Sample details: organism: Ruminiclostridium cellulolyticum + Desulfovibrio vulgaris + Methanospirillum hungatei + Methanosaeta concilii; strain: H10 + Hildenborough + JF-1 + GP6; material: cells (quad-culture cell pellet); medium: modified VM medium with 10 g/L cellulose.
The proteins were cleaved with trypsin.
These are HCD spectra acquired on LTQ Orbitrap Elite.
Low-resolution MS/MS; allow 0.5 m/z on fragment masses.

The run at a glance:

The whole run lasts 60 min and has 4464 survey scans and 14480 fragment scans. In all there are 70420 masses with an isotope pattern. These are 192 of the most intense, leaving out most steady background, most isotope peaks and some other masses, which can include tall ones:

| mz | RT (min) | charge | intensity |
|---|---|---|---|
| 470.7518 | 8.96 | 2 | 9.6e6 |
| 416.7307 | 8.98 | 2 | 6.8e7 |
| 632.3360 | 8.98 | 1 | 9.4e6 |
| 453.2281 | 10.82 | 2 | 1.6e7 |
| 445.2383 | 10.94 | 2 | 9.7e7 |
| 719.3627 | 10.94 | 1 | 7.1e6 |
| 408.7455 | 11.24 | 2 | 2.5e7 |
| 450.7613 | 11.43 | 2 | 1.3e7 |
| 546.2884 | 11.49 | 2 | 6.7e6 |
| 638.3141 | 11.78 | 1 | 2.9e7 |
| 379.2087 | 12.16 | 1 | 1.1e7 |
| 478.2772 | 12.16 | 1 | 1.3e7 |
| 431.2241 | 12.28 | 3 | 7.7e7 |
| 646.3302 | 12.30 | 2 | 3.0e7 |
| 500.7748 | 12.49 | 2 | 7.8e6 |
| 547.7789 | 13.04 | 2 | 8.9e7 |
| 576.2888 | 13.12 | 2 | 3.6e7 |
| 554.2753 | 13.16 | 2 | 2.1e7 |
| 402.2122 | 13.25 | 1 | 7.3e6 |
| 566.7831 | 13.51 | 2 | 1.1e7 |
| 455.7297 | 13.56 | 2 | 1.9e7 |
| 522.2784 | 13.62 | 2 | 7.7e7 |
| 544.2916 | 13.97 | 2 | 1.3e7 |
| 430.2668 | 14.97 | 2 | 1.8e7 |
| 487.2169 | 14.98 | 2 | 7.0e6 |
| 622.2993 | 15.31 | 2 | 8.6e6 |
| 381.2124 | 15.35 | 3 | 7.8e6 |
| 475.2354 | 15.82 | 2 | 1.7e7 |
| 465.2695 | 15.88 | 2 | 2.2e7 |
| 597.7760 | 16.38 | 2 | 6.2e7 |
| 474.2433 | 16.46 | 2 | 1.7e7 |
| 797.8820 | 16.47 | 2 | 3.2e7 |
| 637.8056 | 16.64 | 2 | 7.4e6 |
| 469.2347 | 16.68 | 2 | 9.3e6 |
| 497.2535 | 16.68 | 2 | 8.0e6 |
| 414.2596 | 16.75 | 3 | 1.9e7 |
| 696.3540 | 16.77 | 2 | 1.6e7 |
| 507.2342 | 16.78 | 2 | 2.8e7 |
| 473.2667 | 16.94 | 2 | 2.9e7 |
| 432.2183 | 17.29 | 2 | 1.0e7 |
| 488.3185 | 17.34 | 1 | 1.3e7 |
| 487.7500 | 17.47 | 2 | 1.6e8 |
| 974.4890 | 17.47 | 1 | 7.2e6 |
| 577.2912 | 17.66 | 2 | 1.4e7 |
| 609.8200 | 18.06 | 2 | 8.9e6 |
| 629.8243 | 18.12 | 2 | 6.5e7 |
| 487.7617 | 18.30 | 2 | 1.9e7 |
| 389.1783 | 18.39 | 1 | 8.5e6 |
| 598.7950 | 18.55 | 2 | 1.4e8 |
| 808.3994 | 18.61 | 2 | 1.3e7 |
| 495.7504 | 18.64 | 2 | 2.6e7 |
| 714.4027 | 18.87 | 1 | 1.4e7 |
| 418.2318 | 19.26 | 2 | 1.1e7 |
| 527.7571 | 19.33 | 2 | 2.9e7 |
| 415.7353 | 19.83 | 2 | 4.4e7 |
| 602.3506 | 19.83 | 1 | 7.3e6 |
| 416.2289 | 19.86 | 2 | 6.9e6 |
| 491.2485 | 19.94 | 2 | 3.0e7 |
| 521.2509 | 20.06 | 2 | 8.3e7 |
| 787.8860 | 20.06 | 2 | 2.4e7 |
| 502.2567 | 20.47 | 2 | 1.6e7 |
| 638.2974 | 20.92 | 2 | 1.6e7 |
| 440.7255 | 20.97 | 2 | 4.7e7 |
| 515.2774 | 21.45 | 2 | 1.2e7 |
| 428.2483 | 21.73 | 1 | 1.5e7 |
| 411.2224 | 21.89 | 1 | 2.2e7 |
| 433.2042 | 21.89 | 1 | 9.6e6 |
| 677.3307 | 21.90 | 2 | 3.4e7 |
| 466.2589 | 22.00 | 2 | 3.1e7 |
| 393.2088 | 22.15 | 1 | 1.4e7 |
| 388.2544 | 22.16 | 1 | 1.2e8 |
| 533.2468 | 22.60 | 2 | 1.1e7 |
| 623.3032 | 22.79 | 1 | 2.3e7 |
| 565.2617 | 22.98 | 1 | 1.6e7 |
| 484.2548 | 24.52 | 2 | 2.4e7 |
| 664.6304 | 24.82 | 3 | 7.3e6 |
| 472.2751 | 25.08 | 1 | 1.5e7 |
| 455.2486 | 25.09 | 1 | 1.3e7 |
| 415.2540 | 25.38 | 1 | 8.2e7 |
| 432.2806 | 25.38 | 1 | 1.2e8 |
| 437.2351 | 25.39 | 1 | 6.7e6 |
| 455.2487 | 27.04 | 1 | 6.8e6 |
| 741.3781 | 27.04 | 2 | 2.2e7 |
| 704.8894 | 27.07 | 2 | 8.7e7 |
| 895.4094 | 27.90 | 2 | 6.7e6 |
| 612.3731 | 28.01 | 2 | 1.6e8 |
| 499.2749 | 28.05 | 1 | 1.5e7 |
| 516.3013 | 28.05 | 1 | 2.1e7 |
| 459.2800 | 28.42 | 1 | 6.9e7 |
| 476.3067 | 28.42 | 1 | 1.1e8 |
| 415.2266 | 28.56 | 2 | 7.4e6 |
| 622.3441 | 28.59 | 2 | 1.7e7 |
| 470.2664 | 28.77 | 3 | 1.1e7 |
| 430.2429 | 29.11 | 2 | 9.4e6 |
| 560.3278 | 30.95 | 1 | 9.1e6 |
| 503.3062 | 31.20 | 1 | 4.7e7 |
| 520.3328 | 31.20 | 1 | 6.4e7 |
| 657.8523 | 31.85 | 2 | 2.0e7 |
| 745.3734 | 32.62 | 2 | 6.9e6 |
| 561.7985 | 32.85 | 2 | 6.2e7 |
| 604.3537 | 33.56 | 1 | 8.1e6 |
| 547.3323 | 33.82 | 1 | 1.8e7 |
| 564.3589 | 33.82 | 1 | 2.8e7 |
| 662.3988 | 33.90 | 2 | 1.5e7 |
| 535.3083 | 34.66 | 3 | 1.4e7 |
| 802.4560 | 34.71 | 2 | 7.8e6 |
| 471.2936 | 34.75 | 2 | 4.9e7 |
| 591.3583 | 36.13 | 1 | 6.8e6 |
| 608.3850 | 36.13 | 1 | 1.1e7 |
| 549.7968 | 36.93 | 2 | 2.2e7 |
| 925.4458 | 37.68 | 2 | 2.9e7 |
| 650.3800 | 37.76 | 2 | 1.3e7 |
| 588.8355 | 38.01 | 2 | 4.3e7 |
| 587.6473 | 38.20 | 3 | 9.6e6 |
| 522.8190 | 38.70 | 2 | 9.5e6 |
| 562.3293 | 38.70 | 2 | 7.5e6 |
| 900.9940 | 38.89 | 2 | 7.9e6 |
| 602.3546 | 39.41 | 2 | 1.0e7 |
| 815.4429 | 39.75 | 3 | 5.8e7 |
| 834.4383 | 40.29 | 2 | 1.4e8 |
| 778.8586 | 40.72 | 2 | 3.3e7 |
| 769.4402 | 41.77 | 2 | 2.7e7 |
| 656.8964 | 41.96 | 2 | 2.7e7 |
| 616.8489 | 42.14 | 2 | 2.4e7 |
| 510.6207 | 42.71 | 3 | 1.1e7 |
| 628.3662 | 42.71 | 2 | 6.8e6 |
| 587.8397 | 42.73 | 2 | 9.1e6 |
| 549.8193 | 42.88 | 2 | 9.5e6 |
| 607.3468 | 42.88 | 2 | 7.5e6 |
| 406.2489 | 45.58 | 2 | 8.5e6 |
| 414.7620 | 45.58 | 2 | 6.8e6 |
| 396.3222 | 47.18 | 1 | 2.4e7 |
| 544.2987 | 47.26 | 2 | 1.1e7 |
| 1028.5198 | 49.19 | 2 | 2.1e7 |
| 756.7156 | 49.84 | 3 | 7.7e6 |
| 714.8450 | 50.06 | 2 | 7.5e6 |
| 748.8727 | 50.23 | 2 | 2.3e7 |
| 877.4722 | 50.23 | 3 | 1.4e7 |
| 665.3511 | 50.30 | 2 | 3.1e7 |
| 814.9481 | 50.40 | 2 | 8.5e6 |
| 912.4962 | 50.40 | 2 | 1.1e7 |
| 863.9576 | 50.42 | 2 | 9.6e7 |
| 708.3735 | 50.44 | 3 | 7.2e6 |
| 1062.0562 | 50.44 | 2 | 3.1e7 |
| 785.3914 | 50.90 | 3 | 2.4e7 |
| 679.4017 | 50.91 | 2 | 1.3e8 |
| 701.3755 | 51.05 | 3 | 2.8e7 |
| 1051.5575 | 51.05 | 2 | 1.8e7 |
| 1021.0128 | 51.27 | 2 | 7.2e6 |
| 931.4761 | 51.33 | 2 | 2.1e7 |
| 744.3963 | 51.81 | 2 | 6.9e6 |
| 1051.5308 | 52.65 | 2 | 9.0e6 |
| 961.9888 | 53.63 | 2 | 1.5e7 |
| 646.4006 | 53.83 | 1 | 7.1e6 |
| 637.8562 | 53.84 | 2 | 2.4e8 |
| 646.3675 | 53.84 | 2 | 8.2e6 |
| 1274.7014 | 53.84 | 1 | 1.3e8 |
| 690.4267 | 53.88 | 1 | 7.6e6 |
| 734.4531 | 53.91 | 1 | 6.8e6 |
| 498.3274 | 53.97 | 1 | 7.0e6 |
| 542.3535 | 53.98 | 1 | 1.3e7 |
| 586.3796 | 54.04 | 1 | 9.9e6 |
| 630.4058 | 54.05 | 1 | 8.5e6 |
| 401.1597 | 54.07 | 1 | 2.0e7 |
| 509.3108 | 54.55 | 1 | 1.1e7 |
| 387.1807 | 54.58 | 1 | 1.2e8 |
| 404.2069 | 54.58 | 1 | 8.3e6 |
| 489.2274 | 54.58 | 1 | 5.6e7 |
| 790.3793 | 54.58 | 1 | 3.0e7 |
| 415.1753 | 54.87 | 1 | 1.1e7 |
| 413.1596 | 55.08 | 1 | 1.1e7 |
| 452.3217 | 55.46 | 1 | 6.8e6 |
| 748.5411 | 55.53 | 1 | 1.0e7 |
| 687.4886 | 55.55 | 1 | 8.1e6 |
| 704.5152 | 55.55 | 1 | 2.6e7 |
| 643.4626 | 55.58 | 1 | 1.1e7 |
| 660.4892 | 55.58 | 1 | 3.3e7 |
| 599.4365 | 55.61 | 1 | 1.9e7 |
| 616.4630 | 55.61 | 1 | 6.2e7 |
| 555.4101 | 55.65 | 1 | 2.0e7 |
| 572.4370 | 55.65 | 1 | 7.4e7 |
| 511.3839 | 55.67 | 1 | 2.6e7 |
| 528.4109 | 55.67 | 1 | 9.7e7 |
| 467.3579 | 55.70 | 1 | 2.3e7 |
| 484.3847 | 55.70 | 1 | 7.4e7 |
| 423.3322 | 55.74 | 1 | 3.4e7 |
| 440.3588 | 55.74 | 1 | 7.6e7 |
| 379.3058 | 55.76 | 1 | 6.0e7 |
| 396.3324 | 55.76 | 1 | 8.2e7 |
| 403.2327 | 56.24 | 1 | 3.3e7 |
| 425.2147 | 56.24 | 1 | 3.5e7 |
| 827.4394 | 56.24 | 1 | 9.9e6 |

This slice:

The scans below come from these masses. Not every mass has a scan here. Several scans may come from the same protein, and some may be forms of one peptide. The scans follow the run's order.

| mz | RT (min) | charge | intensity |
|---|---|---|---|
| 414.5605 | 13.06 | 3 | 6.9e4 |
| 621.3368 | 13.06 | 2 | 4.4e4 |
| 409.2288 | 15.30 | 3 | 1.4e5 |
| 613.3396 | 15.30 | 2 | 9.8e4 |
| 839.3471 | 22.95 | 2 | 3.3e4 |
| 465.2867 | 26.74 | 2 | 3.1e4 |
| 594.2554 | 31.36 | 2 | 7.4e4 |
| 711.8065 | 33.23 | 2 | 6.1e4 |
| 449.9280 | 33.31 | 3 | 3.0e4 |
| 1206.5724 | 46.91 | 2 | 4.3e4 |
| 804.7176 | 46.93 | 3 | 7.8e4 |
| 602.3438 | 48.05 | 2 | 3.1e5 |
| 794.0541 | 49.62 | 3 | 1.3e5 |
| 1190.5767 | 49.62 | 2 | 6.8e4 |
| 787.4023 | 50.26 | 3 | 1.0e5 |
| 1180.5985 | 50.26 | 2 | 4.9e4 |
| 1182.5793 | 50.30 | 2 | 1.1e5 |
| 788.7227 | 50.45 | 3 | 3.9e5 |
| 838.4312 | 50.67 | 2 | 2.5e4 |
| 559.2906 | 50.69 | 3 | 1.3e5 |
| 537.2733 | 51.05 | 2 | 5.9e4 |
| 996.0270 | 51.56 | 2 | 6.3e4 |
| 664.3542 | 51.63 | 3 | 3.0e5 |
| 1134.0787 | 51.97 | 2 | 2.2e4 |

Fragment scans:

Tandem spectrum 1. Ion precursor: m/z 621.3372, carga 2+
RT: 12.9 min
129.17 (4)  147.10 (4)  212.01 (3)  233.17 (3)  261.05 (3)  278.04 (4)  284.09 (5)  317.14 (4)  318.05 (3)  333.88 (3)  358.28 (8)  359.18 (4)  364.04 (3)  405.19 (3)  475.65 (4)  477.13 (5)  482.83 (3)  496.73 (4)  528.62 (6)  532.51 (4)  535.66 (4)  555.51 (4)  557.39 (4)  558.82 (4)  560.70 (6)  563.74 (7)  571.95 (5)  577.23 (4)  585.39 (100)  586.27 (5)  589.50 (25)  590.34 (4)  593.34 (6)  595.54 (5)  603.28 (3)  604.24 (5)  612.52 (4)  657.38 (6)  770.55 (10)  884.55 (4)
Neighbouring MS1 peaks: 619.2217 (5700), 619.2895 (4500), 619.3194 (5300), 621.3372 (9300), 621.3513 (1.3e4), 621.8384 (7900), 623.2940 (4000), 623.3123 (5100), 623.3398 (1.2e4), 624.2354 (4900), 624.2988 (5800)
Peaks accounted for:
147.10 → y1
358.28 → y3
657.38 → y6
770.55 → y7
359.18 → b4
585.39 → b6
884.55 → b9
129.17 → y1-H2O
557.39 → a6
612.52 → precursor-H2O^2+
586.27 → b6 13C
Best match: GPGM(ox)ILKGNPNK
Certainty: high, 99%
Source protein: Transcription activator effector binding (Ccel_3263, B8I0Z6)

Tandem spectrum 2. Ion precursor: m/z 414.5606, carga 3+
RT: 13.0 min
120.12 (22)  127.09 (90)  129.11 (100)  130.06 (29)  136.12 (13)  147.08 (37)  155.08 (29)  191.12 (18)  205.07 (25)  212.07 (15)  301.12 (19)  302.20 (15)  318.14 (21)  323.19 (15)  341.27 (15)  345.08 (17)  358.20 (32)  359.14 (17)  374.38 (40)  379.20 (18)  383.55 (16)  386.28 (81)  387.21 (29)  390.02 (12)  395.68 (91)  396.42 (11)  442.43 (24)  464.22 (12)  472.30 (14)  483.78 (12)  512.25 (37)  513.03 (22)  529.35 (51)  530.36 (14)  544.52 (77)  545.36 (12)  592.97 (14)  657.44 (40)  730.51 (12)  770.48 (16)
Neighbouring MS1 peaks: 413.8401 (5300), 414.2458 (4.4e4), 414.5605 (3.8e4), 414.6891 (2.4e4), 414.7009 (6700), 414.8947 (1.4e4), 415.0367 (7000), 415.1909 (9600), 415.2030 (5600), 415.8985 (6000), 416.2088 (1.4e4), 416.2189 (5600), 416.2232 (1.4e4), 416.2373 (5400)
Same neutral mass as scan 1, at another charge and at about the same time. Recurring here: scan 1's y1, y3 and y6.
Peaks accounted for:
147.08 → y1
358.20 → y3
472.30 → y4
529.35 → y5
657.44 → y6
442.43 → y8^2+
544.52 → y10^2+
592.97 → y11^2+
395.68 → y11^3+
155.08 → b2
212.07 → b3
129.11 → y1-H2O
512.25 → y5-NH3
127.09 → a2
770.48 → y7 or b8
530.36 → y5 13C
Best match: GPGM(ox)ILKGNPNK
Certainty: high, 99%
Source protein: Transcription activator effector binding (Ccel_3263, B8I0Z6)

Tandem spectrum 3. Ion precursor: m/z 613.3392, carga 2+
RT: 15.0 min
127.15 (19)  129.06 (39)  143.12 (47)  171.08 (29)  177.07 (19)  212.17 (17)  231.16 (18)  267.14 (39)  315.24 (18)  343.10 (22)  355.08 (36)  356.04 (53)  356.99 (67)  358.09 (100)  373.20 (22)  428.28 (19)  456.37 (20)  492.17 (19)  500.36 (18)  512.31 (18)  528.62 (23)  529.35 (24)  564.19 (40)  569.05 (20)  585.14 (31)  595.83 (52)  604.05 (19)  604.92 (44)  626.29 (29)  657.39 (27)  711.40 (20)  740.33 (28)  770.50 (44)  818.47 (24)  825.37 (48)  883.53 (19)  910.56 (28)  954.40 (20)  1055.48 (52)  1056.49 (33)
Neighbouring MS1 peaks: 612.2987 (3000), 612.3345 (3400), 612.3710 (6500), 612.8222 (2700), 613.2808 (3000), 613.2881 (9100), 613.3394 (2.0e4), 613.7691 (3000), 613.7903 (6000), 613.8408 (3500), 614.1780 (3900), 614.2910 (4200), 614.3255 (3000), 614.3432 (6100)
Against scan 1, this peptide measures about 16.00 Da lighter. Shared peaks include scan 1's y3, y6 and y7. Moved by the same mass: scan 1's b4 to 343.10.
Peaks accounted for:
358.09 → y3
529.35 → y5
657.39 → y6
770.50 → y7
883.53 → y8
585.14 → y11^2+
212.17 → b3
343.10 → b4
456.37 → b5
129.06 → y1-H2O
512.31 → y5-NH3
127.15 → a2
315.24 → a4
428.28 → a5
Best match: GPGMILKGNPNK
Certainty: high, 99%
Source protein: Transcription activator effector binding (Ccel_3263, B8I0Z6)

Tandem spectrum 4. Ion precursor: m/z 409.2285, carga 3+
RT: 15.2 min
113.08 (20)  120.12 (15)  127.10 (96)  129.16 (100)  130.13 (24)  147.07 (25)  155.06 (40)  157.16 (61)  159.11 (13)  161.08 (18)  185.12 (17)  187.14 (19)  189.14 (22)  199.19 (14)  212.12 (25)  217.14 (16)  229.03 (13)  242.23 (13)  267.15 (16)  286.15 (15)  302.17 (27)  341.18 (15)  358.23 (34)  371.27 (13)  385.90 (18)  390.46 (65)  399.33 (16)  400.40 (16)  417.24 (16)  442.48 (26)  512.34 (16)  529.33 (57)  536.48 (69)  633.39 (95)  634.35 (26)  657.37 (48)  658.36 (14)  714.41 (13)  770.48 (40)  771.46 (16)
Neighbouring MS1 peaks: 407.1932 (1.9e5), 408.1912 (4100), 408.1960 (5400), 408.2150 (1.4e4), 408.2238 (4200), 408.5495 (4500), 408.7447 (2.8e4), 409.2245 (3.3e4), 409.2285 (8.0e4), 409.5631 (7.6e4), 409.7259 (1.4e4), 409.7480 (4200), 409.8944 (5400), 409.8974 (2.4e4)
The same neutral mass as scan 3, in a different charge state and at about the same time. Shared peaks include scan 3's b3, y3, y5, y6 and y7.
Peaks accounted for:
147.07 → y1
358.23 → y3
529.33 → y5
657.37 → y6
770.48 → y7
385.90 → y7^2+
442.48 → y8^2+
536.48 → y10^2+
390.46 → y11^3+
155.06 → b2
212.12 → b3
129.16 → y1-H2O
341.18 → y3-NH3
127.10 → a2
658.36 → y6 13C
771.46 → y7 13C
Best match: GPGMILKGNPNK
Certainty: high, 99%
Source protein: Transcription activator effector binding (Ccel_3263, B8I0Z6)

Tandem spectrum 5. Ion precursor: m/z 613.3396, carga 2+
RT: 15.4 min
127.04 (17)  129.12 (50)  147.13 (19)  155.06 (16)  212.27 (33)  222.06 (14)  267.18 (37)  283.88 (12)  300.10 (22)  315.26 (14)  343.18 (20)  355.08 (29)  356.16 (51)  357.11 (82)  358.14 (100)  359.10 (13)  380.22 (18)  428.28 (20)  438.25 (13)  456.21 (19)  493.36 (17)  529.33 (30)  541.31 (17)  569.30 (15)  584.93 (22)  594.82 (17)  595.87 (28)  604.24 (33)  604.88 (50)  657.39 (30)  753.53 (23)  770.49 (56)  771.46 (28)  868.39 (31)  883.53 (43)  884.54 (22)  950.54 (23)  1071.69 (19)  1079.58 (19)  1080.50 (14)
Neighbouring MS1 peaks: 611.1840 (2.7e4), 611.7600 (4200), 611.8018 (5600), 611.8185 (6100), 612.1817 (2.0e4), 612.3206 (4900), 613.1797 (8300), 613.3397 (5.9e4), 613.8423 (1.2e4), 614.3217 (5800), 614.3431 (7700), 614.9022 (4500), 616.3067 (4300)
The same precursor as scan 3 and at about the same time. The peaks in common include scan 3's b4, b5, y3, y5, y6, y7, y8 and y11^2+.
Peaks accounted for:
147.13 → y1
358.14 → y3
529.33 → y5
657.39 → y6
770.49 → y7
883.53 → y8
1071.69 → y10
584.93 → y11^2+
155.06 → b2
212.27 → b3
343.18 → b4
456.21 → b5
569.30 → b6
868.39 → b9
1079.58 → b11
129.12 → y1-H2O
753.53 → y7-NH3
438.25 → b5-H2O
127.04 → a2
315.26 → a4
428.28 → a5
541.31 → a6
604.24 → precursor-H2O^2+
359.10 → y3 13C
771.46 → y7 13C
884.54 → y8 13C
1080.50 → b11 13C
Best match: GPGMILKGNPNK
Certainty: high, 99%
Source protein: Transcription activator effector binding (Ccel_3263, B8I0Z6)

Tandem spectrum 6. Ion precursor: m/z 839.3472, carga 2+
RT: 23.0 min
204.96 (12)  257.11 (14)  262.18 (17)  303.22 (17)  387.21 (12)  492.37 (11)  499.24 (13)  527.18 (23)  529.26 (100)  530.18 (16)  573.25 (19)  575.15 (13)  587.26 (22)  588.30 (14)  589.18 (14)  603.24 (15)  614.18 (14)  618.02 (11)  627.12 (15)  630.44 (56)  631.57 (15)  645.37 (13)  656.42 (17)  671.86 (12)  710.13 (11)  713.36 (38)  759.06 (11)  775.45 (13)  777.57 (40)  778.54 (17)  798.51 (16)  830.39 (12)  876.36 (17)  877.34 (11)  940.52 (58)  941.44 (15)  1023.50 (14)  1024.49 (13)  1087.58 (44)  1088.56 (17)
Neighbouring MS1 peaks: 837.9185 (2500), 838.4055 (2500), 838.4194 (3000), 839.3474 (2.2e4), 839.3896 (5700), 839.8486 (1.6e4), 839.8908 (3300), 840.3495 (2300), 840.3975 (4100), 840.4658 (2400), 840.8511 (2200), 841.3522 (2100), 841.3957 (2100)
Peaks accounted for:
303.22 → y2
529.26 → y4
630.44 → y5
777.57 → y6
940.52 → y7
1087.58 → y8
618.02 → y9^2+
387.21 → b4
573.25 → b6-H2O
830.39 → precursor-H2O^2+
530.18 → y4 13C
631.57 → y5 13C
778.54 → y6 13C
941.44 → y7 13C
1088.56 → y8 13C
Best match: VGDDGM(ox)FYM(ox)TPEQR
Certainty: high, 99%
Source protein: Extracellular solute-binding protein family 1 (Ccel_0150, B8I4I4)

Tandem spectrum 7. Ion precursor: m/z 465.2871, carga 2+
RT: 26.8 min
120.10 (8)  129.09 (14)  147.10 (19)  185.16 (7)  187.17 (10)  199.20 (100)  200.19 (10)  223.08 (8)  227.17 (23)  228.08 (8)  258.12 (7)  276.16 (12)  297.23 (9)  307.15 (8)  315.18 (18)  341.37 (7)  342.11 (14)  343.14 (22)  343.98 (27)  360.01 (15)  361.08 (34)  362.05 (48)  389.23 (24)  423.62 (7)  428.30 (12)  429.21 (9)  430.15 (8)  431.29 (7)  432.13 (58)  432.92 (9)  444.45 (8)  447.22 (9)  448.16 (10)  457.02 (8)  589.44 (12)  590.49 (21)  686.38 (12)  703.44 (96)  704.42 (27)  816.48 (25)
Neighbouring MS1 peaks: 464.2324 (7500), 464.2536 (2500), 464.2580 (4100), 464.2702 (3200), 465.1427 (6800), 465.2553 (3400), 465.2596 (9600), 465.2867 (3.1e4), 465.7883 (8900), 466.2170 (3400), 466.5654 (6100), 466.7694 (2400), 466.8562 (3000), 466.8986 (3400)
Peaks accounted for:
147.10 → y1
276.16 → y2
389.23 → y3
589.44 → y5
703.44 → y6
816.48 → y7
227.17 → b2
341.37 → b3
428.30 → b4
129.09 → y1-H2O
258.12 → y2-H2O
686.38 → y6-NH3
199.20 → a2
457.02 → precursor-NH3^2+
704.42 → y6 13C
Best match: LINSILEK
Certainty: high, 99%
Source protein: FMN-dependent NADH:quinone oxidoreductase (azoR, B8I799)

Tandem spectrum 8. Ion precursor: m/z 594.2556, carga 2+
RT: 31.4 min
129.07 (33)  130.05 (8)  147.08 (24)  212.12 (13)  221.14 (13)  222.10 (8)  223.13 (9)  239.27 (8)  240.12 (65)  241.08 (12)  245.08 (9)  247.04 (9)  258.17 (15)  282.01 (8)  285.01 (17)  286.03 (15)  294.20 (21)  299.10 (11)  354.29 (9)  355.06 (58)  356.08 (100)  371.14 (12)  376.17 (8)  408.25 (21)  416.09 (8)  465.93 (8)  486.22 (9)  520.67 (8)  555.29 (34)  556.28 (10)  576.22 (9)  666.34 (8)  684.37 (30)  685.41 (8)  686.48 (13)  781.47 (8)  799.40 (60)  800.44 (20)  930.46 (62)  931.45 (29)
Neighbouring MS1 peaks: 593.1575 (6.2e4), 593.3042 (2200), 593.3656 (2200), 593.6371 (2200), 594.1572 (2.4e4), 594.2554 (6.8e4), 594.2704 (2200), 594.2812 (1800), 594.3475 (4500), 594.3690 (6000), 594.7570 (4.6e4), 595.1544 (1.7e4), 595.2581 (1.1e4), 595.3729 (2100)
Peaks accounted for:
147.08 → y1
294.20 → y2
408.25 → y3
555.29 → y4
684.37 → y5
799.40 → y6
930.46 → y7
465.93 → y7^2+
258.17 → b2
129.07 → y1-H2O
666.34 → y5-H2O
781.47 → y6-H2O
240.12 → b2-H2O
371.14 → b3-H2O
486.22 → b4-H2O
556.28 → y4 13C
685.41 → y5 13C
800.44 → y6 13C
931.45 → y7 13C
Best match: EQMDEFNFK
Certainty: high, 99%
Source protein: UDP-N-acetylenolpyruvoylglucosamine reductase (murB, B8I4X4)

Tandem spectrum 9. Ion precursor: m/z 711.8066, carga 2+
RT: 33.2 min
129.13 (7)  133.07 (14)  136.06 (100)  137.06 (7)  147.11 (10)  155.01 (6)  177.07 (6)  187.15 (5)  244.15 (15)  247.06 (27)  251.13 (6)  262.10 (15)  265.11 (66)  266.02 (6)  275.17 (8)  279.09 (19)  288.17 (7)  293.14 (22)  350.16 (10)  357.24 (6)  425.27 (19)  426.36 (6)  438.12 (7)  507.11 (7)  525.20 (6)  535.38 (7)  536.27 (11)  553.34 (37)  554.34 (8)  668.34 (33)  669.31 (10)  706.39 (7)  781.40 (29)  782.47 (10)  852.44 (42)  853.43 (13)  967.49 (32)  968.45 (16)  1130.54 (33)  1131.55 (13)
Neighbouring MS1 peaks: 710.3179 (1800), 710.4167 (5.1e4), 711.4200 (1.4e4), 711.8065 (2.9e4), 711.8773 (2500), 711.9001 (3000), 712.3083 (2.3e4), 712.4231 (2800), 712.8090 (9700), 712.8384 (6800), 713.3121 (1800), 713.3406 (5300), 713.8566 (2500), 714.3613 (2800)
Peaks accounted for:
147.11 → y1
262.10 → y2
425.27 → y3
553.34 → y4
668.34 → y5
781.40 → y6
852.44 → y7
967.49 → y8
1130.54 → y9
293.14 → b2
129.13 → y1-H2O
244.15 → y2-H2O
535.38 → y4-H2O
536.27 → y4-NH3
275.17 → b2-H2O
438.12 → b3-H2O
265.11 → a2
136.06 → imm(Y)
426.36 → y3 13C
554.34 → y4 13C
669.31 → y5 13C
782.47 → y6 13C
853.43 → y7 13C
968.45 → y8 13C
1131.55 → y9 13C
Best match: EYYDALDQYDK
Certainty: high, 99%
Source protein: Extracellular solute-binding protein family 1 (Ccel_0150, B8I4I4)

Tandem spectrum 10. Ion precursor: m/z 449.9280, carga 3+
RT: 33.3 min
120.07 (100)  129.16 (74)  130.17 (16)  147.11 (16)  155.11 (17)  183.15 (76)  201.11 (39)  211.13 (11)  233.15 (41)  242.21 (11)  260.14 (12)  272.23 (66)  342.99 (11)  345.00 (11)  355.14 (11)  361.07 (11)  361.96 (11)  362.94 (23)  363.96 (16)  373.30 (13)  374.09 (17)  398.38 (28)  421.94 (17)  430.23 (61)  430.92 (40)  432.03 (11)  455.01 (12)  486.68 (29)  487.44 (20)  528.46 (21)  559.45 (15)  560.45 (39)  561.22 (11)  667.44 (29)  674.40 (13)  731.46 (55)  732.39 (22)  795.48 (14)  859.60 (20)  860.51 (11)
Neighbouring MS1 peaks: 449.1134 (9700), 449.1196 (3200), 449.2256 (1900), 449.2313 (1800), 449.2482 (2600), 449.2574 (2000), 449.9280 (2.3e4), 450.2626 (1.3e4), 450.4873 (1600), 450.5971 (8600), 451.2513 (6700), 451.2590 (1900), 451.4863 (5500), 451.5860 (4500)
Peaks accounted for:
147.11 → y1
260.14 → y2
373.30 → y3
731.46 → y7
859.60 → y8
430.23 → y8^2+
486.68 → y9^2+
560.45 → y10^2+
374.09 → y10^3+
129.16 → y1-H2O
242.21 → y2-H2O
559.45 → y5-H2O
211.13 → b2-H2O
201.11 → a2
674.40 → y6 or b6
120.07 → imm(F)
732.39 → y7 13C
860.51 → y8 13C
Best match: EVFIKGPGM(ox)ILK
Certainty: fairly high, 95%
Source protein: Transcription activator effector binding (Ccel_3263, B8I0Z6)

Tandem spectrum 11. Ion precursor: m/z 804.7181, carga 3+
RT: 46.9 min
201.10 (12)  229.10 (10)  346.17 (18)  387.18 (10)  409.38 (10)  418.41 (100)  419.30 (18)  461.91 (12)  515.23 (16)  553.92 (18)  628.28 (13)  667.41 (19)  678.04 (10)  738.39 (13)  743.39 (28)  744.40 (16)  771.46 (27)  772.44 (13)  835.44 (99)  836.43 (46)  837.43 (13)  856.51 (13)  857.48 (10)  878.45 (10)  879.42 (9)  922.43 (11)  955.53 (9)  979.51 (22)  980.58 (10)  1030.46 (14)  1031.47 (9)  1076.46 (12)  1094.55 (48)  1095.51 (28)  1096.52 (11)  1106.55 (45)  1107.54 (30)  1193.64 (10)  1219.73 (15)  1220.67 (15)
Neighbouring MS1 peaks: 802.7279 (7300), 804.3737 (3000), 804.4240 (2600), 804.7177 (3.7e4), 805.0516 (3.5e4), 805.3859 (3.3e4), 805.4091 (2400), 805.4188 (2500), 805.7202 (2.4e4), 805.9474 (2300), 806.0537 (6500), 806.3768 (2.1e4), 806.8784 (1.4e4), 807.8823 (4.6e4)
Peaks accounted for:
667.41 → y6
738.39 → y7
835.44 → y8
418.41 → y8^2+
922.43 → y9
461.91 → y9^2+
979.51 → y10
1094.55 → y11
1193.64 → y12
201.10 → b2
878.45 → b7
553.92 → b9^2+
1219.73 → b10
346.17 → b3-H2O
1106.55 → b9 or y20^2+
836.43 → y8 13C
980.58 → y10 13C
1095.51 → y11 13C
Best match: ISYPAW(diox)QIDLVDGSPASM(ox)ANTK
Certainty: low, 40%
Source protein: Extracellular solute-binding protein family 1 (Ccel_0150, B8I4I4), if the peptide is right

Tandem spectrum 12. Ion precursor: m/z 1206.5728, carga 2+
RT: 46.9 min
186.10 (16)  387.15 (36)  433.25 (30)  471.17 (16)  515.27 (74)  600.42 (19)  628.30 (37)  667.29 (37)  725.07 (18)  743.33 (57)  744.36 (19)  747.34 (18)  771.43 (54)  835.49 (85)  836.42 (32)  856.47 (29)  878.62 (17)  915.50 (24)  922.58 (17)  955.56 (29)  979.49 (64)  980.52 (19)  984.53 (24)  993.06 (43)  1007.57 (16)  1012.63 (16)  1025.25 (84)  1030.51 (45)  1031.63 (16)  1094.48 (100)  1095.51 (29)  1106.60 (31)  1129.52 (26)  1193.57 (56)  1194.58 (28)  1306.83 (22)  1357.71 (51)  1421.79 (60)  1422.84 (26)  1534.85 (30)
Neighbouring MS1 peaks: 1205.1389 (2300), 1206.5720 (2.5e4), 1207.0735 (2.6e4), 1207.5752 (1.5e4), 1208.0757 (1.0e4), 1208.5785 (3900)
Peaks accounted for:
433.25 → y4
667.29 → y6
835.49 → y8
922.58 → y9
979.49 → y10
1094.48 → y11
1193.57 → y12
1306.83 → y13
1421.79 → y14
1534.85 → y15
1025.25 → y19^2+
878.62 → b7
1106.60 → b9 or y20^2+
836.42 → y8 13C
980.52 → y10 13C
1095.51 → y11 13C
1194.58 → y12 13C
1422.84 → y14 13C
Best match: ISYPAW(diox)QIDLVDGSPASM(ox)ANTK
Certainty: fairly high, 85%
Source protein: Extracellular solute-binding protein family 1 (Ccel_0150, B8I4I4)

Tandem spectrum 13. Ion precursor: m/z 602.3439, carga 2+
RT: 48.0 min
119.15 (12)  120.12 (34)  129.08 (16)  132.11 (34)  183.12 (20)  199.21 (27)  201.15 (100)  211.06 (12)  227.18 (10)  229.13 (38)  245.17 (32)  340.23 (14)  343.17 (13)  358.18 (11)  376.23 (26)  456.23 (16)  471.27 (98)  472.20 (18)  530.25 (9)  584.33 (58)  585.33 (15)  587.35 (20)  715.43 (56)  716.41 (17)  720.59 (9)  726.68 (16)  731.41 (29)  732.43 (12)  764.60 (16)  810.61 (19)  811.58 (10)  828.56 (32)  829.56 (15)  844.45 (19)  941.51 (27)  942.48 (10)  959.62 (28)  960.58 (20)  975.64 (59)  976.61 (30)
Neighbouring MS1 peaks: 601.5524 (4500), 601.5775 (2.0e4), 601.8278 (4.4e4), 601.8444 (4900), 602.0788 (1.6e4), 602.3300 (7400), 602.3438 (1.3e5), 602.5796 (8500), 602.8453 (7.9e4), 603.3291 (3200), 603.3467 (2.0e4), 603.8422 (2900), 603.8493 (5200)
Peaks accounted for:
132.11 → y1
245.17 → y2
530.25 → y5
587.35 → y6
715.43 → y7
828.56 → y8
975.64 → y9
229.13 → b2
959.62 → b9
227.18 → y2-H2O
211.06 → b2-H2O
471.27 → b4-H2O
941.51 → b9-H2O
201.15 → a2
376.23 → b3 or y3
120.12 → imm(F)
472.20 → b4-H2O 13C
716.41 → y7 13C
829.56 → y8 13C
960.58 → b9 13C
976.61 → y9 13C
Best match: EVFIKGPGMIL
Certainty: high, 99%
Source protein: Transcription activator effector binding (Ccel_3263, B8I0Z6)

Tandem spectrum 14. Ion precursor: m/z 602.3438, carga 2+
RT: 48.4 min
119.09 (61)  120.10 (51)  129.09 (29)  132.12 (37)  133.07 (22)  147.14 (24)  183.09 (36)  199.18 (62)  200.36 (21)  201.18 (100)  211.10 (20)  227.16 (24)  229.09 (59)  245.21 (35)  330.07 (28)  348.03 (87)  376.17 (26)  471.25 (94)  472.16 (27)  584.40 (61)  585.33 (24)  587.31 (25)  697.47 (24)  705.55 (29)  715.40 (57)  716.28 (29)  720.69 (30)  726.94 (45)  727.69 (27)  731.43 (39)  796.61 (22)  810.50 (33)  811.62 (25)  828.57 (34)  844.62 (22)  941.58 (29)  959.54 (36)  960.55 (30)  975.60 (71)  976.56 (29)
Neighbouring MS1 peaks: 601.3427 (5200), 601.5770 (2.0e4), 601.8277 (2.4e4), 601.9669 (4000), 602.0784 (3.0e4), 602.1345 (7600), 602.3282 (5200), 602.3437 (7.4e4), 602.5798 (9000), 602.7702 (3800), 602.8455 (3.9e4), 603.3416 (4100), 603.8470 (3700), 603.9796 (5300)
Same precursor as scan 13 and at about the same time. Shared peaks include that scan's b2, b9, y1, y2, y6, y7, y8 and y9.
Peaks accounted for:
132.12 → y1
245.21 → y2
587.31 → y6
715.40 → y7
828.57 → y8
975.60 → y9
229.09 → b2
959.54 → b9
227.16 → y2-H2O
697.47 → y7-H2O
211.10 → b2-H2O
471.25 → b4-H2O
810.50 → b8-H2O
941.58 → b9-H2O
201.18 → a2
376.17 → b3 or y3
120.10 → imm(F)
472.16 → b4-H2O 13C
716.28 → y7 13C
976.56 → y9 13C
Best match: EVFIKGPGMIL
Certainty: high, 98%
Source protein: Transcription activator effector binding (Ccel_3263, B8I0Z6)

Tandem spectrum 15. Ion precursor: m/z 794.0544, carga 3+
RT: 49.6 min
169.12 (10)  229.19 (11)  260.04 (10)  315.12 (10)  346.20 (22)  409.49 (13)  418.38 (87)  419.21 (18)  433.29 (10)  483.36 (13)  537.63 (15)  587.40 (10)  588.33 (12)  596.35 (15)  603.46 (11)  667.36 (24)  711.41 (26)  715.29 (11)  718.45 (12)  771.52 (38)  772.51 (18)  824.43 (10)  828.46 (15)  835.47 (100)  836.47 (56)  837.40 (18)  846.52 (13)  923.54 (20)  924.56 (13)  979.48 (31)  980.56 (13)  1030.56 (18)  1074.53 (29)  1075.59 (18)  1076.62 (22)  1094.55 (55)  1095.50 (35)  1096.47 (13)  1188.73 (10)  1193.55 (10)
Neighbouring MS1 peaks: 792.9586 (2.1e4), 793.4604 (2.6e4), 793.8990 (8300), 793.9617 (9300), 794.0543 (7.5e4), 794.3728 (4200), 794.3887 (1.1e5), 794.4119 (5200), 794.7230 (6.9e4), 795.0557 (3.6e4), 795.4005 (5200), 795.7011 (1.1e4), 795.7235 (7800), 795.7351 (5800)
Compared with scan 12, this peptide measures about 31.99 Da lighter. Shared peaks include that scan's y4, y6, y8, y10, y11 and y12. Moved by the same mass: that scan's b7 to 846.52.
Peaks accounted for:
433.29 → y4
667.36 → y6
835.47 → y8
418.38 → y8^2+
979.48 → y10
1094.55 → y11
1193.55 → y12
711.41 → y14^2+
718.45 → b6
846.52 → b7
1074.53 → b9
588.33 → y12-H2O^2+
346.20 → b3-H2O
828.46 → b7-H2O
836.47 → y8 13C
980.56 → y10 13C
1075.59 → b9 13C
1095.50 → y11 13C
Best match: ISYPAWQIDLVDGSPASM(ox)ANTK
Certainty: high, 99%
Source protein: Extracellular solute-binding protein family 1 (Ccel_0150, B8I4I4)

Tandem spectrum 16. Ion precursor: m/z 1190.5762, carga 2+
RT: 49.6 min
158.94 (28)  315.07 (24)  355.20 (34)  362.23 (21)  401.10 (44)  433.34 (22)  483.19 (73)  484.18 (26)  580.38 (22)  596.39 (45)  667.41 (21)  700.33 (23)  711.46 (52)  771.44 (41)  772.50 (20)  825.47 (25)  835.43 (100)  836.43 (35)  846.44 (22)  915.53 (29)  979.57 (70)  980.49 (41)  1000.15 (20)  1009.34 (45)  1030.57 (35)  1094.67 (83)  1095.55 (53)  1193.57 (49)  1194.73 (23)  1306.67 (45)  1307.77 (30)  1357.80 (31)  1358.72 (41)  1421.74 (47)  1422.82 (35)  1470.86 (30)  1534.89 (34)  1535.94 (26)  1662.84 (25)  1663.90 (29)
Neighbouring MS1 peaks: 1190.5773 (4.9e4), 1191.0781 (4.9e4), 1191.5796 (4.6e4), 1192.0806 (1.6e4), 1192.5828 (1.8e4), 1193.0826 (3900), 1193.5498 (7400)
Same neutral mass as scan 15, at another charge and at about the same time. The peaks in common include scan 15's b7, y4, y6, y8, y10, y11, y12 and y14^2+.
Peaks accounted for:
362.23 → y3
433.34 → y4
580.38 → y5
667.41 → y6
835.43 → y8
979.57 → y10
1094.67 → y11
1193.57 → y12
1306.67 → y13
1421.74 → y14
711.46 → y14^2+
1534.89 → y15
1662.84 → y16
1009.34 → y19^2+
846.44 → b7
1000.15 → y19-H2O^2+
700.33 → b6-H2O
836.43 → y8 13C
980.49 → y10 13C
1095.55 → y11 13C
1194.73 → y12 13C
1307.77 → y13 13C
1422.82 → y14 13C
1535.94 → y15 13C
1663.90 → y16 13C
Best match: ISYPAWQIDLVDGSPASM(ox)ANTK
Certainty: high, 99%
Source protein: Extracellular solute-binding protein family 1 (Ccel_0150, B8I4I4)

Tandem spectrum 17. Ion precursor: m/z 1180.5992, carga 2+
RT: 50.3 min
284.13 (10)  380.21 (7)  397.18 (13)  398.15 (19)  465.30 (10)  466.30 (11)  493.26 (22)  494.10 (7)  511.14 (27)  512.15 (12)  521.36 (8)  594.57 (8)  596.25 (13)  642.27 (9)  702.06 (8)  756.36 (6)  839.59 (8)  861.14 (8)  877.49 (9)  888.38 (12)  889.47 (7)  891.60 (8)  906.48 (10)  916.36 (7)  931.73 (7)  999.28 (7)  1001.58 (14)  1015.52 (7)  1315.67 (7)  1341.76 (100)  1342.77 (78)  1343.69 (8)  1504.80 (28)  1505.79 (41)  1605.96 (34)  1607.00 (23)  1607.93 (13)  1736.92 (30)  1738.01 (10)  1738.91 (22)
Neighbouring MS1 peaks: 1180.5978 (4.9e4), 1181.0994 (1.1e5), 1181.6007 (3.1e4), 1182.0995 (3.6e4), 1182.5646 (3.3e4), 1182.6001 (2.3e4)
Peaks accounted for:
1001.58 → y9
1341.76 → y12
1504.80 → y13
1605.96 → y14
1736.92 → y15
511.14 → b6
916.36 → y16-H2O^2+
493.26 → b6-H2O
596.25 → a7
494.10 → b6-H2O 13C
512.15 → b6 13C
1342.77 → y12 13C
1607.00 → y14 13C
1738.01 → y15 13C
Best match: IGGPADIMTYPENSTQLGNIIR
Certainty: fairly high, 90%
Source protein: UDP-N-acetylenolpyruvoylglucosamine reductase (murB, B8I4X4)

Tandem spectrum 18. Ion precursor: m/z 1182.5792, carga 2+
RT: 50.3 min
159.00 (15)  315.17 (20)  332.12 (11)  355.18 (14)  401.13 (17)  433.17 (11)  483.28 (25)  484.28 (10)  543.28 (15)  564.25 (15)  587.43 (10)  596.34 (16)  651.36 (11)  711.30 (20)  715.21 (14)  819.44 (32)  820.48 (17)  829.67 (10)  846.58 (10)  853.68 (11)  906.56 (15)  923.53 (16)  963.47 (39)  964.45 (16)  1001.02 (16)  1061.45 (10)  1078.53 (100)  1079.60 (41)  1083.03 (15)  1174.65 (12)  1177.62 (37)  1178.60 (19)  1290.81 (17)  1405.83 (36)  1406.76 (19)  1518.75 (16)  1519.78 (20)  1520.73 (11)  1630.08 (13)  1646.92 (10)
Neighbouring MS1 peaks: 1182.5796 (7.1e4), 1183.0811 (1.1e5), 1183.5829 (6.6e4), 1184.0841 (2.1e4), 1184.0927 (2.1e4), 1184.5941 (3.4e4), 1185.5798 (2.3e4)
Against scan 16, the neutral mass is about 15.99 Da lighter. Recurring here: that scan's b7. Shifted by that mass: scan 16's y5 to 564.25, y6 to 651.36, y8 to 819.44, y10 to 963.47, y11 to 1078.53.
Peaks accounted for:
564.25 → y5
651.36 → y6
819.44 → y8
906.56 → y9
963.47 → y10
1078.53 → y11
1177.62 → y12
1290.81 → y13
1405.83 → y14
1518.75 → y15
1646.92 → y16
1001.02 → y19^2+
846.58 → b7
1061.45 → y11-NH3
433.17 → y4 or a4
159.00 → imm(W)
820.48 → y8 13C
964.45 → y10 13C
1079.60 → y11 13C
1178.60 → y12 13C
1406.76 → y14 13C
Best match: ISYPAWQIDLVDGSPASMANTK
Certainty: high, 99%
Source protein: Extracellular solute-binding protein family 1 (Ccel_0150, B8I4I4)

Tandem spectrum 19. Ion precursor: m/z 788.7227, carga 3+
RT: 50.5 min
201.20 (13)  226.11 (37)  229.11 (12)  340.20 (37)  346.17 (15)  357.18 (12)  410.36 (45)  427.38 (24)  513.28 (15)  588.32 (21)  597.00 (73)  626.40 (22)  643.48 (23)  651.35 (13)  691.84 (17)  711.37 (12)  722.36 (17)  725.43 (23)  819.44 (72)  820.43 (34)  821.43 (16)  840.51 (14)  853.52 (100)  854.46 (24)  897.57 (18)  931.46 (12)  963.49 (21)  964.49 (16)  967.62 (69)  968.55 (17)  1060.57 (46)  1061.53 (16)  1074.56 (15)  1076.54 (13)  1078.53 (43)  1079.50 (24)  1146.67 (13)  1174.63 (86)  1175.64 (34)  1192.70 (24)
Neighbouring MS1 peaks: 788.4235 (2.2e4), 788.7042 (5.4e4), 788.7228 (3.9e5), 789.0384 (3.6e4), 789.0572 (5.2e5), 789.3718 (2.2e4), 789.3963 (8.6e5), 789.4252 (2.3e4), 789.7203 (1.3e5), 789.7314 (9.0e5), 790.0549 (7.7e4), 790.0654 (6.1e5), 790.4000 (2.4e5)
Same neutral mass as scan 18, at another charge and at about the same time. Shared peaks include that scan's y6, y8, y10 and y11.
Peaks accounted for:
651.35 → y6
722.36 → y7
819.44 → y8
410.36 → y8^2+
963.49 → y10
1078.53 → y11
201.20 → b2
1074.56 → b9
346.17 → b3-H2O
931.46 → a8
820.43 → y8 13C
964.49 → y10 13C
1079.50 → y11 13C
Best match: ISYPAWQIDLVDGSPASMANTK
Certainty: fairly high, 90%
Source protein: Extracellular solute-binding protein family 1 (Ccel_0150, B8I4I4)

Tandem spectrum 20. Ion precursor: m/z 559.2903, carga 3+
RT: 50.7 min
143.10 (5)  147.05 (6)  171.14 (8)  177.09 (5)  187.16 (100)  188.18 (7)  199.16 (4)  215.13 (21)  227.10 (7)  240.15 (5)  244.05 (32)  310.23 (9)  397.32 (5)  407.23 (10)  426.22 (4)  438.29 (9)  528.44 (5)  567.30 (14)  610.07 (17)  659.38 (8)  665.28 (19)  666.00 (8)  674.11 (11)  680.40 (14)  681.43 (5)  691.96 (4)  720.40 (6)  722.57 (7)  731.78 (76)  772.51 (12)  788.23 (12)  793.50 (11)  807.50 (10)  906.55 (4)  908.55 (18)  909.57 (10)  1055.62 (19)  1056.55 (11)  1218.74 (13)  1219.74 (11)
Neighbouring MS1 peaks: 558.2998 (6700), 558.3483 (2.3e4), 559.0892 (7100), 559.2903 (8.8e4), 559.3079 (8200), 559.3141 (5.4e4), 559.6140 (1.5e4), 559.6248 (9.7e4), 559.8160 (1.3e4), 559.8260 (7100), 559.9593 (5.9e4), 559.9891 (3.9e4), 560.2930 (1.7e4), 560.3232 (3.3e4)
Peaks accounted for:
147.05 → y1
310.23 → y2
438.29 → y3
567.30 → y4
680.40 → y5
793.50 → y6
397.32 → y6^2+
908.55 → y7
1055.62 → y8
528.44 → y8^2+
1218.74 → y9
610.07 → y9^2+
407.23 → y9^3+
674.11 → y10^2+
731.78 → y11^2+
788.23 → y12^2+
215.13 → b2
722.57 → y11-H2O^2+
187.16 → a2
681.43 → y5 13C
909.57 → y7 13C
1056.55 → y8 13C
1219.74 → y9 13C
Best match: TLDQYFDLIEKYK
Certainty: high, 99%
Source protein: Extracellular solute-binding protein family 1 (Ccel_0150, B8I4I4)

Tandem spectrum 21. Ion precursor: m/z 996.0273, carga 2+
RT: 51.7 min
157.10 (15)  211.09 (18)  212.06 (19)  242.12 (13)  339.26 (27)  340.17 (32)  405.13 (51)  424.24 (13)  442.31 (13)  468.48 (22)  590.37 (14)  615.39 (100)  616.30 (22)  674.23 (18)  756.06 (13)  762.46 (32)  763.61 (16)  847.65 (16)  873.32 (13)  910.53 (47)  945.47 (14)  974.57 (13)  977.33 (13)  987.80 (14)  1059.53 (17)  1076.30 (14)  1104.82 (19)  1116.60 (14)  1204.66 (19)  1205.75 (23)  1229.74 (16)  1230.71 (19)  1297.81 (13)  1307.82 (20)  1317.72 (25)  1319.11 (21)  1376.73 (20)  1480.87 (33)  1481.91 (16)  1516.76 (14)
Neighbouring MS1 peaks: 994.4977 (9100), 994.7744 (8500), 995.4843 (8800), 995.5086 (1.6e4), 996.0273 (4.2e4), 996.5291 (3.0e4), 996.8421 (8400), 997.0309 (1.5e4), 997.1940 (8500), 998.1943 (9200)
Peaks accounted for:
405.13 → y3
615.39 → y5
762.46 → y6
974.57 → y8
1204.66 → y10
1317.72 → y11
1480.87 → y12
910.53 → y15^2+
674.23 → b6
1116.60 → b10
1229.74 → b11
1376.73 → b12
616.30 → y5 13C
763.61 → y6 13C
1481.91 → y12 13C
Best match: GNPNKYITEVLFPIKEE
Certainty: high, 99%
Source protein: Transcription activator effector binding (Ccel_3263, B8I0Z6)

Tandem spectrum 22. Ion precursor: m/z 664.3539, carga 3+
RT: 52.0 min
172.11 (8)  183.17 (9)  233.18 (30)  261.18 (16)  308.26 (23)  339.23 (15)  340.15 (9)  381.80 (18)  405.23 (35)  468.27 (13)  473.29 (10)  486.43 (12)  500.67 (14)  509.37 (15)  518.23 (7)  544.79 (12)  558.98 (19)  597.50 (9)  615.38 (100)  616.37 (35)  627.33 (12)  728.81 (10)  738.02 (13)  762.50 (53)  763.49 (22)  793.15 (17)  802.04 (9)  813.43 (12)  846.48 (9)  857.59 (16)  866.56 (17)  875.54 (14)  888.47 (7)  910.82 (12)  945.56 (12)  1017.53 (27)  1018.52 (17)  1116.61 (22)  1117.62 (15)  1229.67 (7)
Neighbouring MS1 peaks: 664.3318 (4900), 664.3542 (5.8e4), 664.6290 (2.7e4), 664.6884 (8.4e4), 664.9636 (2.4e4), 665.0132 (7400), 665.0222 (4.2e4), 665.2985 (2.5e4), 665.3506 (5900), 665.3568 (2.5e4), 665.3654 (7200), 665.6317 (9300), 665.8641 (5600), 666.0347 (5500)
Same neutral mass as scan 21, in a different charge state and at about the same time. The peaks in common include that scan's b10, b11, y3, y5, y6 and y15^2+.
Peaks accounted for:
405.23 → y3
518.23 → y4
615.38 → y5
308.26 → y5^2+
762.50 → y6
381.80 → y6^2+
875.54 → y7
910.82 → y15^2+
172.11 → b2
888.47 → b8
1017.53 → b9
509.37 → b9^2+
1116.61 → b10
558.98 → b10^2+
1229.67 → b11
616.37 → y5 13C
763.49 → y6 13C
1018.52 → b9 13C
1117.62 → b10 13C
Best match: GNPNKYITEVLFPIKEE
Certainty: high, 99%
Source protein: Transcription activator effector binding (Ccel_3263, B8I0Z6)

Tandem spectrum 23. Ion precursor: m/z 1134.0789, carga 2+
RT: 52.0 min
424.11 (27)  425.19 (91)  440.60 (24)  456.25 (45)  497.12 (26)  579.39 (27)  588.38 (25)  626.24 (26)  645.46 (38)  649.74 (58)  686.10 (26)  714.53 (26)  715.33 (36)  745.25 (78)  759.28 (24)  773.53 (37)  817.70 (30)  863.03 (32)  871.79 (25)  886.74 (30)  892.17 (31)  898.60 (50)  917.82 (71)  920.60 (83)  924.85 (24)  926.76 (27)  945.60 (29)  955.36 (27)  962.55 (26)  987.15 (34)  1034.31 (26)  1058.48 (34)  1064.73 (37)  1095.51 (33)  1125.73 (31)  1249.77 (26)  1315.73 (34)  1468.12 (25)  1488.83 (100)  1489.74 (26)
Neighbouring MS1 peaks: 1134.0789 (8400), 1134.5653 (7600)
Peaks accounted for: no assignments
Best match: unidentified

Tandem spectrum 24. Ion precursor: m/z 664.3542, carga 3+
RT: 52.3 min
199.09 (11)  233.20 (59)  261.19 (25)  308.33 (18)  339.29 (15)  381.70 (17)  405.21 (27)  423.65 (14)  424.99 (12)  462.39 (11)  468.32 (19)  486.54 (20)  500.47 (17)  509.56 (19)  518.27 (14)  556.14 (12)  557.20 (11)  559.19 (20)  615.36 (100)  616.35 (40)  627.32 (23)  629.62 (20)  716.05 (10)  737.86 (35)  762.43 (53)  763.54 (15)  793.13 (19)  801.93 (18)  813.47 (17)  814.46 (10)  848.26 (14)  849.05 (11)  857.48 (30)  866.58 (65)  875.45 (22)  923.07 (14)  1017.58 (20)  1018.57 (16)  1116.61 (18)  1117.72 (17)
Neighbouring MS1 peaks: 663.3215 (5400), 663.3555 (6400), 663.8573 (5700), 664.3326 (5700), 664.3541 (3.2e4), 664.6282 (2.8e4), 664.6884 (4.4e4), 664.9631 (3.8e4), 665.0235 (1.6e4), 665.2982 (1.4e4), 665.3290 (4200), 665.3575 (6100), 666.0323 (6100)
Same neutral mass as scan 21, in a different charge state. Recurring here: scan 21's b10, y3, y5 and y6.
Peaks accounted for:
405.21 → y3
518.27 → y4
615.36 → y5
308.33 → y5^2+
762.43 → y6
381.70 → y6^2+
875.45 → y7
1017.58 → b9
509.56 → b9^2+
1116.61 → b10
559.19 → b10^2+
737.86 → b13^2+
500.47 → b9-H2O^2+
616.35 → y5 13C
763.54 → y6 13C
1018.57 → b9 13C
Best match: GNPNKYITEVLFPIKEE
Certainty: fairly high, 90%
Source protein: Transcription activator effector binding (Ccel_3263, B8I0Z6)

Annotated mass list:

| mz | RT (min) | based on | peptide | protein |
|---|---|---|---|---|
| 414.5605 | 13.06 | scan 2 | GPGM(ox)ILKGNPNK | Transcription activator effector binding (B8I0Z6) |
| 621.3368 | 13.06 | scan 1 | GPGM(ox)ILKGNPNK | Transcription activator effector binding (B8I0Z6) |
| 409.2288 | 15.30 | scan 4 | GPGMILKGNPNK | Transcription activator effector binding (B8I0Z6) |
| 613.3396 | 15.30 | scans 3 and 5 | GPGMILKGNPNK | Transcription activator effector binding (B8I0Z6) |
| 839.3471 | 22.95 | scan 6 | VGDDGM(ox)FYM(ox)TPEQR | Extracellular solute-binding protein family 1 (B8I4I4) |
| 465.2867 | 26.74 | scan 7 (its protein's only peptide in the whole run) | LINSILEK | azoR (rests on one peptide) |
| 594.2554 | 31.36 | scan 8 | EQMDEFNFK | murB |
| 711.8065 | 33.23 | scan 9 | EYYDALDQYDK | Extracellular solute-binding protein family 1 (B8I4I4) |
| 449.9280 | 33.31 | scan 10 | EVFIKGPGM(ox)ILK | Transcription activator effector binding (B8I0Z6) |
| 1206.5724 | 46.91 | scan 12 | ISYPAW(diox)QIDLVDGSPASM(ox)ANTK | Extracellular solute-binding protein family 1 (B8I4I4) |
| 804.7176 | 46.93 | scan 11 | ISYPAW(diox)QIDLVDGSPASM(ox)ANTK (only a guess) | Extracellular solute-binding protein family 1 (B8I4I4), if the peptide is right |
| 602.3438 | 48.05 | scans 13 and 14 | EVFIKGPGMIL | Transcription activator effector binding (B8I0Z6) |
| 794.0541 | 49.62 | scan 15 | ISYPAWQIDLVDGSPASM(ox)ANTK | Extracellular solute-binding protein family 1 (B8I4I4) |
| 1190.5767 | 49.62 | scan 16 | ISYPAWQIDLVDGSPASM(ox)ANTK | Extracellular solute-binding protein family 1 (B8I4I4) |
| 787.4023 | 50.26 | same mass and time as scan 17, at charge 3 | IGGPADIMTYPENSTQLGNIIR | murB |
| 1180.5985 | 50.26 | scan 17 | IGGPADIMTYPENSTQLGNIIR | murB |
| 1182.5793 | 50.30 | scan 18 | ISYPAWQIDLVDGSPASMANTK | Extracellular solute-binding protein family 1 (B8I4I4) |
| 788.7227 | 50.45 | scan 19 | ISYPAWQIDLVDGSPASMANTK | Extracellular solute-binding protein family 1 (B8I4I4) |
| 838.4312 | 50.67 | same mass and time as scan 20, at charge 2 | TLDQYFDLIEKYK | Extracellular solute-binding protein family 1 (B8I4I4) |
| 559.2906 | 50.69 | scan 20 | TLDQYFDLIEKYK | Extracellular solute-binding protein family 1 (B8I4I4) |
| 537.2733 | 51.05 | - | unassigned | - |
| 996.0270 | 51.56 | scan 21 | GNPNKYITEVLFPIKEE | Transcription activator effector binding (B8I0Z6) |
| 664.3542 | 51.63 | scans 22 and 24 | GNPNKYITEVLFPIKEE | Transcription activator effector binding (B8I0Z6) |
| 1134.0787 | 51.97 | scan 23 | unassigned | - |

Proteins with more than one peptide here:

- Scans 1, 2, 3, 4, 5, 10, 13, 14, 21, 22 and 24: 4 peptides of Transcription activator effector binding (Ccel_3263, B8I0Z6). These scans cover residues 123-151 of its 151 residues.
- Scans 6, 9, 12, 15, 16, 18, 19 and 20: 4 peptides of Extracellular solute-binding protein family 1 (Ccel_0150, B8I4I4). These scans cover residues 201-213, 403-416, 458-468 and 491-512 of its 567 residues. Scan 11 may belong here too.
- Scans 8 and 17: 2 peptides of UDP-N-acetylenolpyruvoylglucosamine reductase (murB, B8I4X4). These scans cover residues 47-68 and 219-227 of its 319 residues.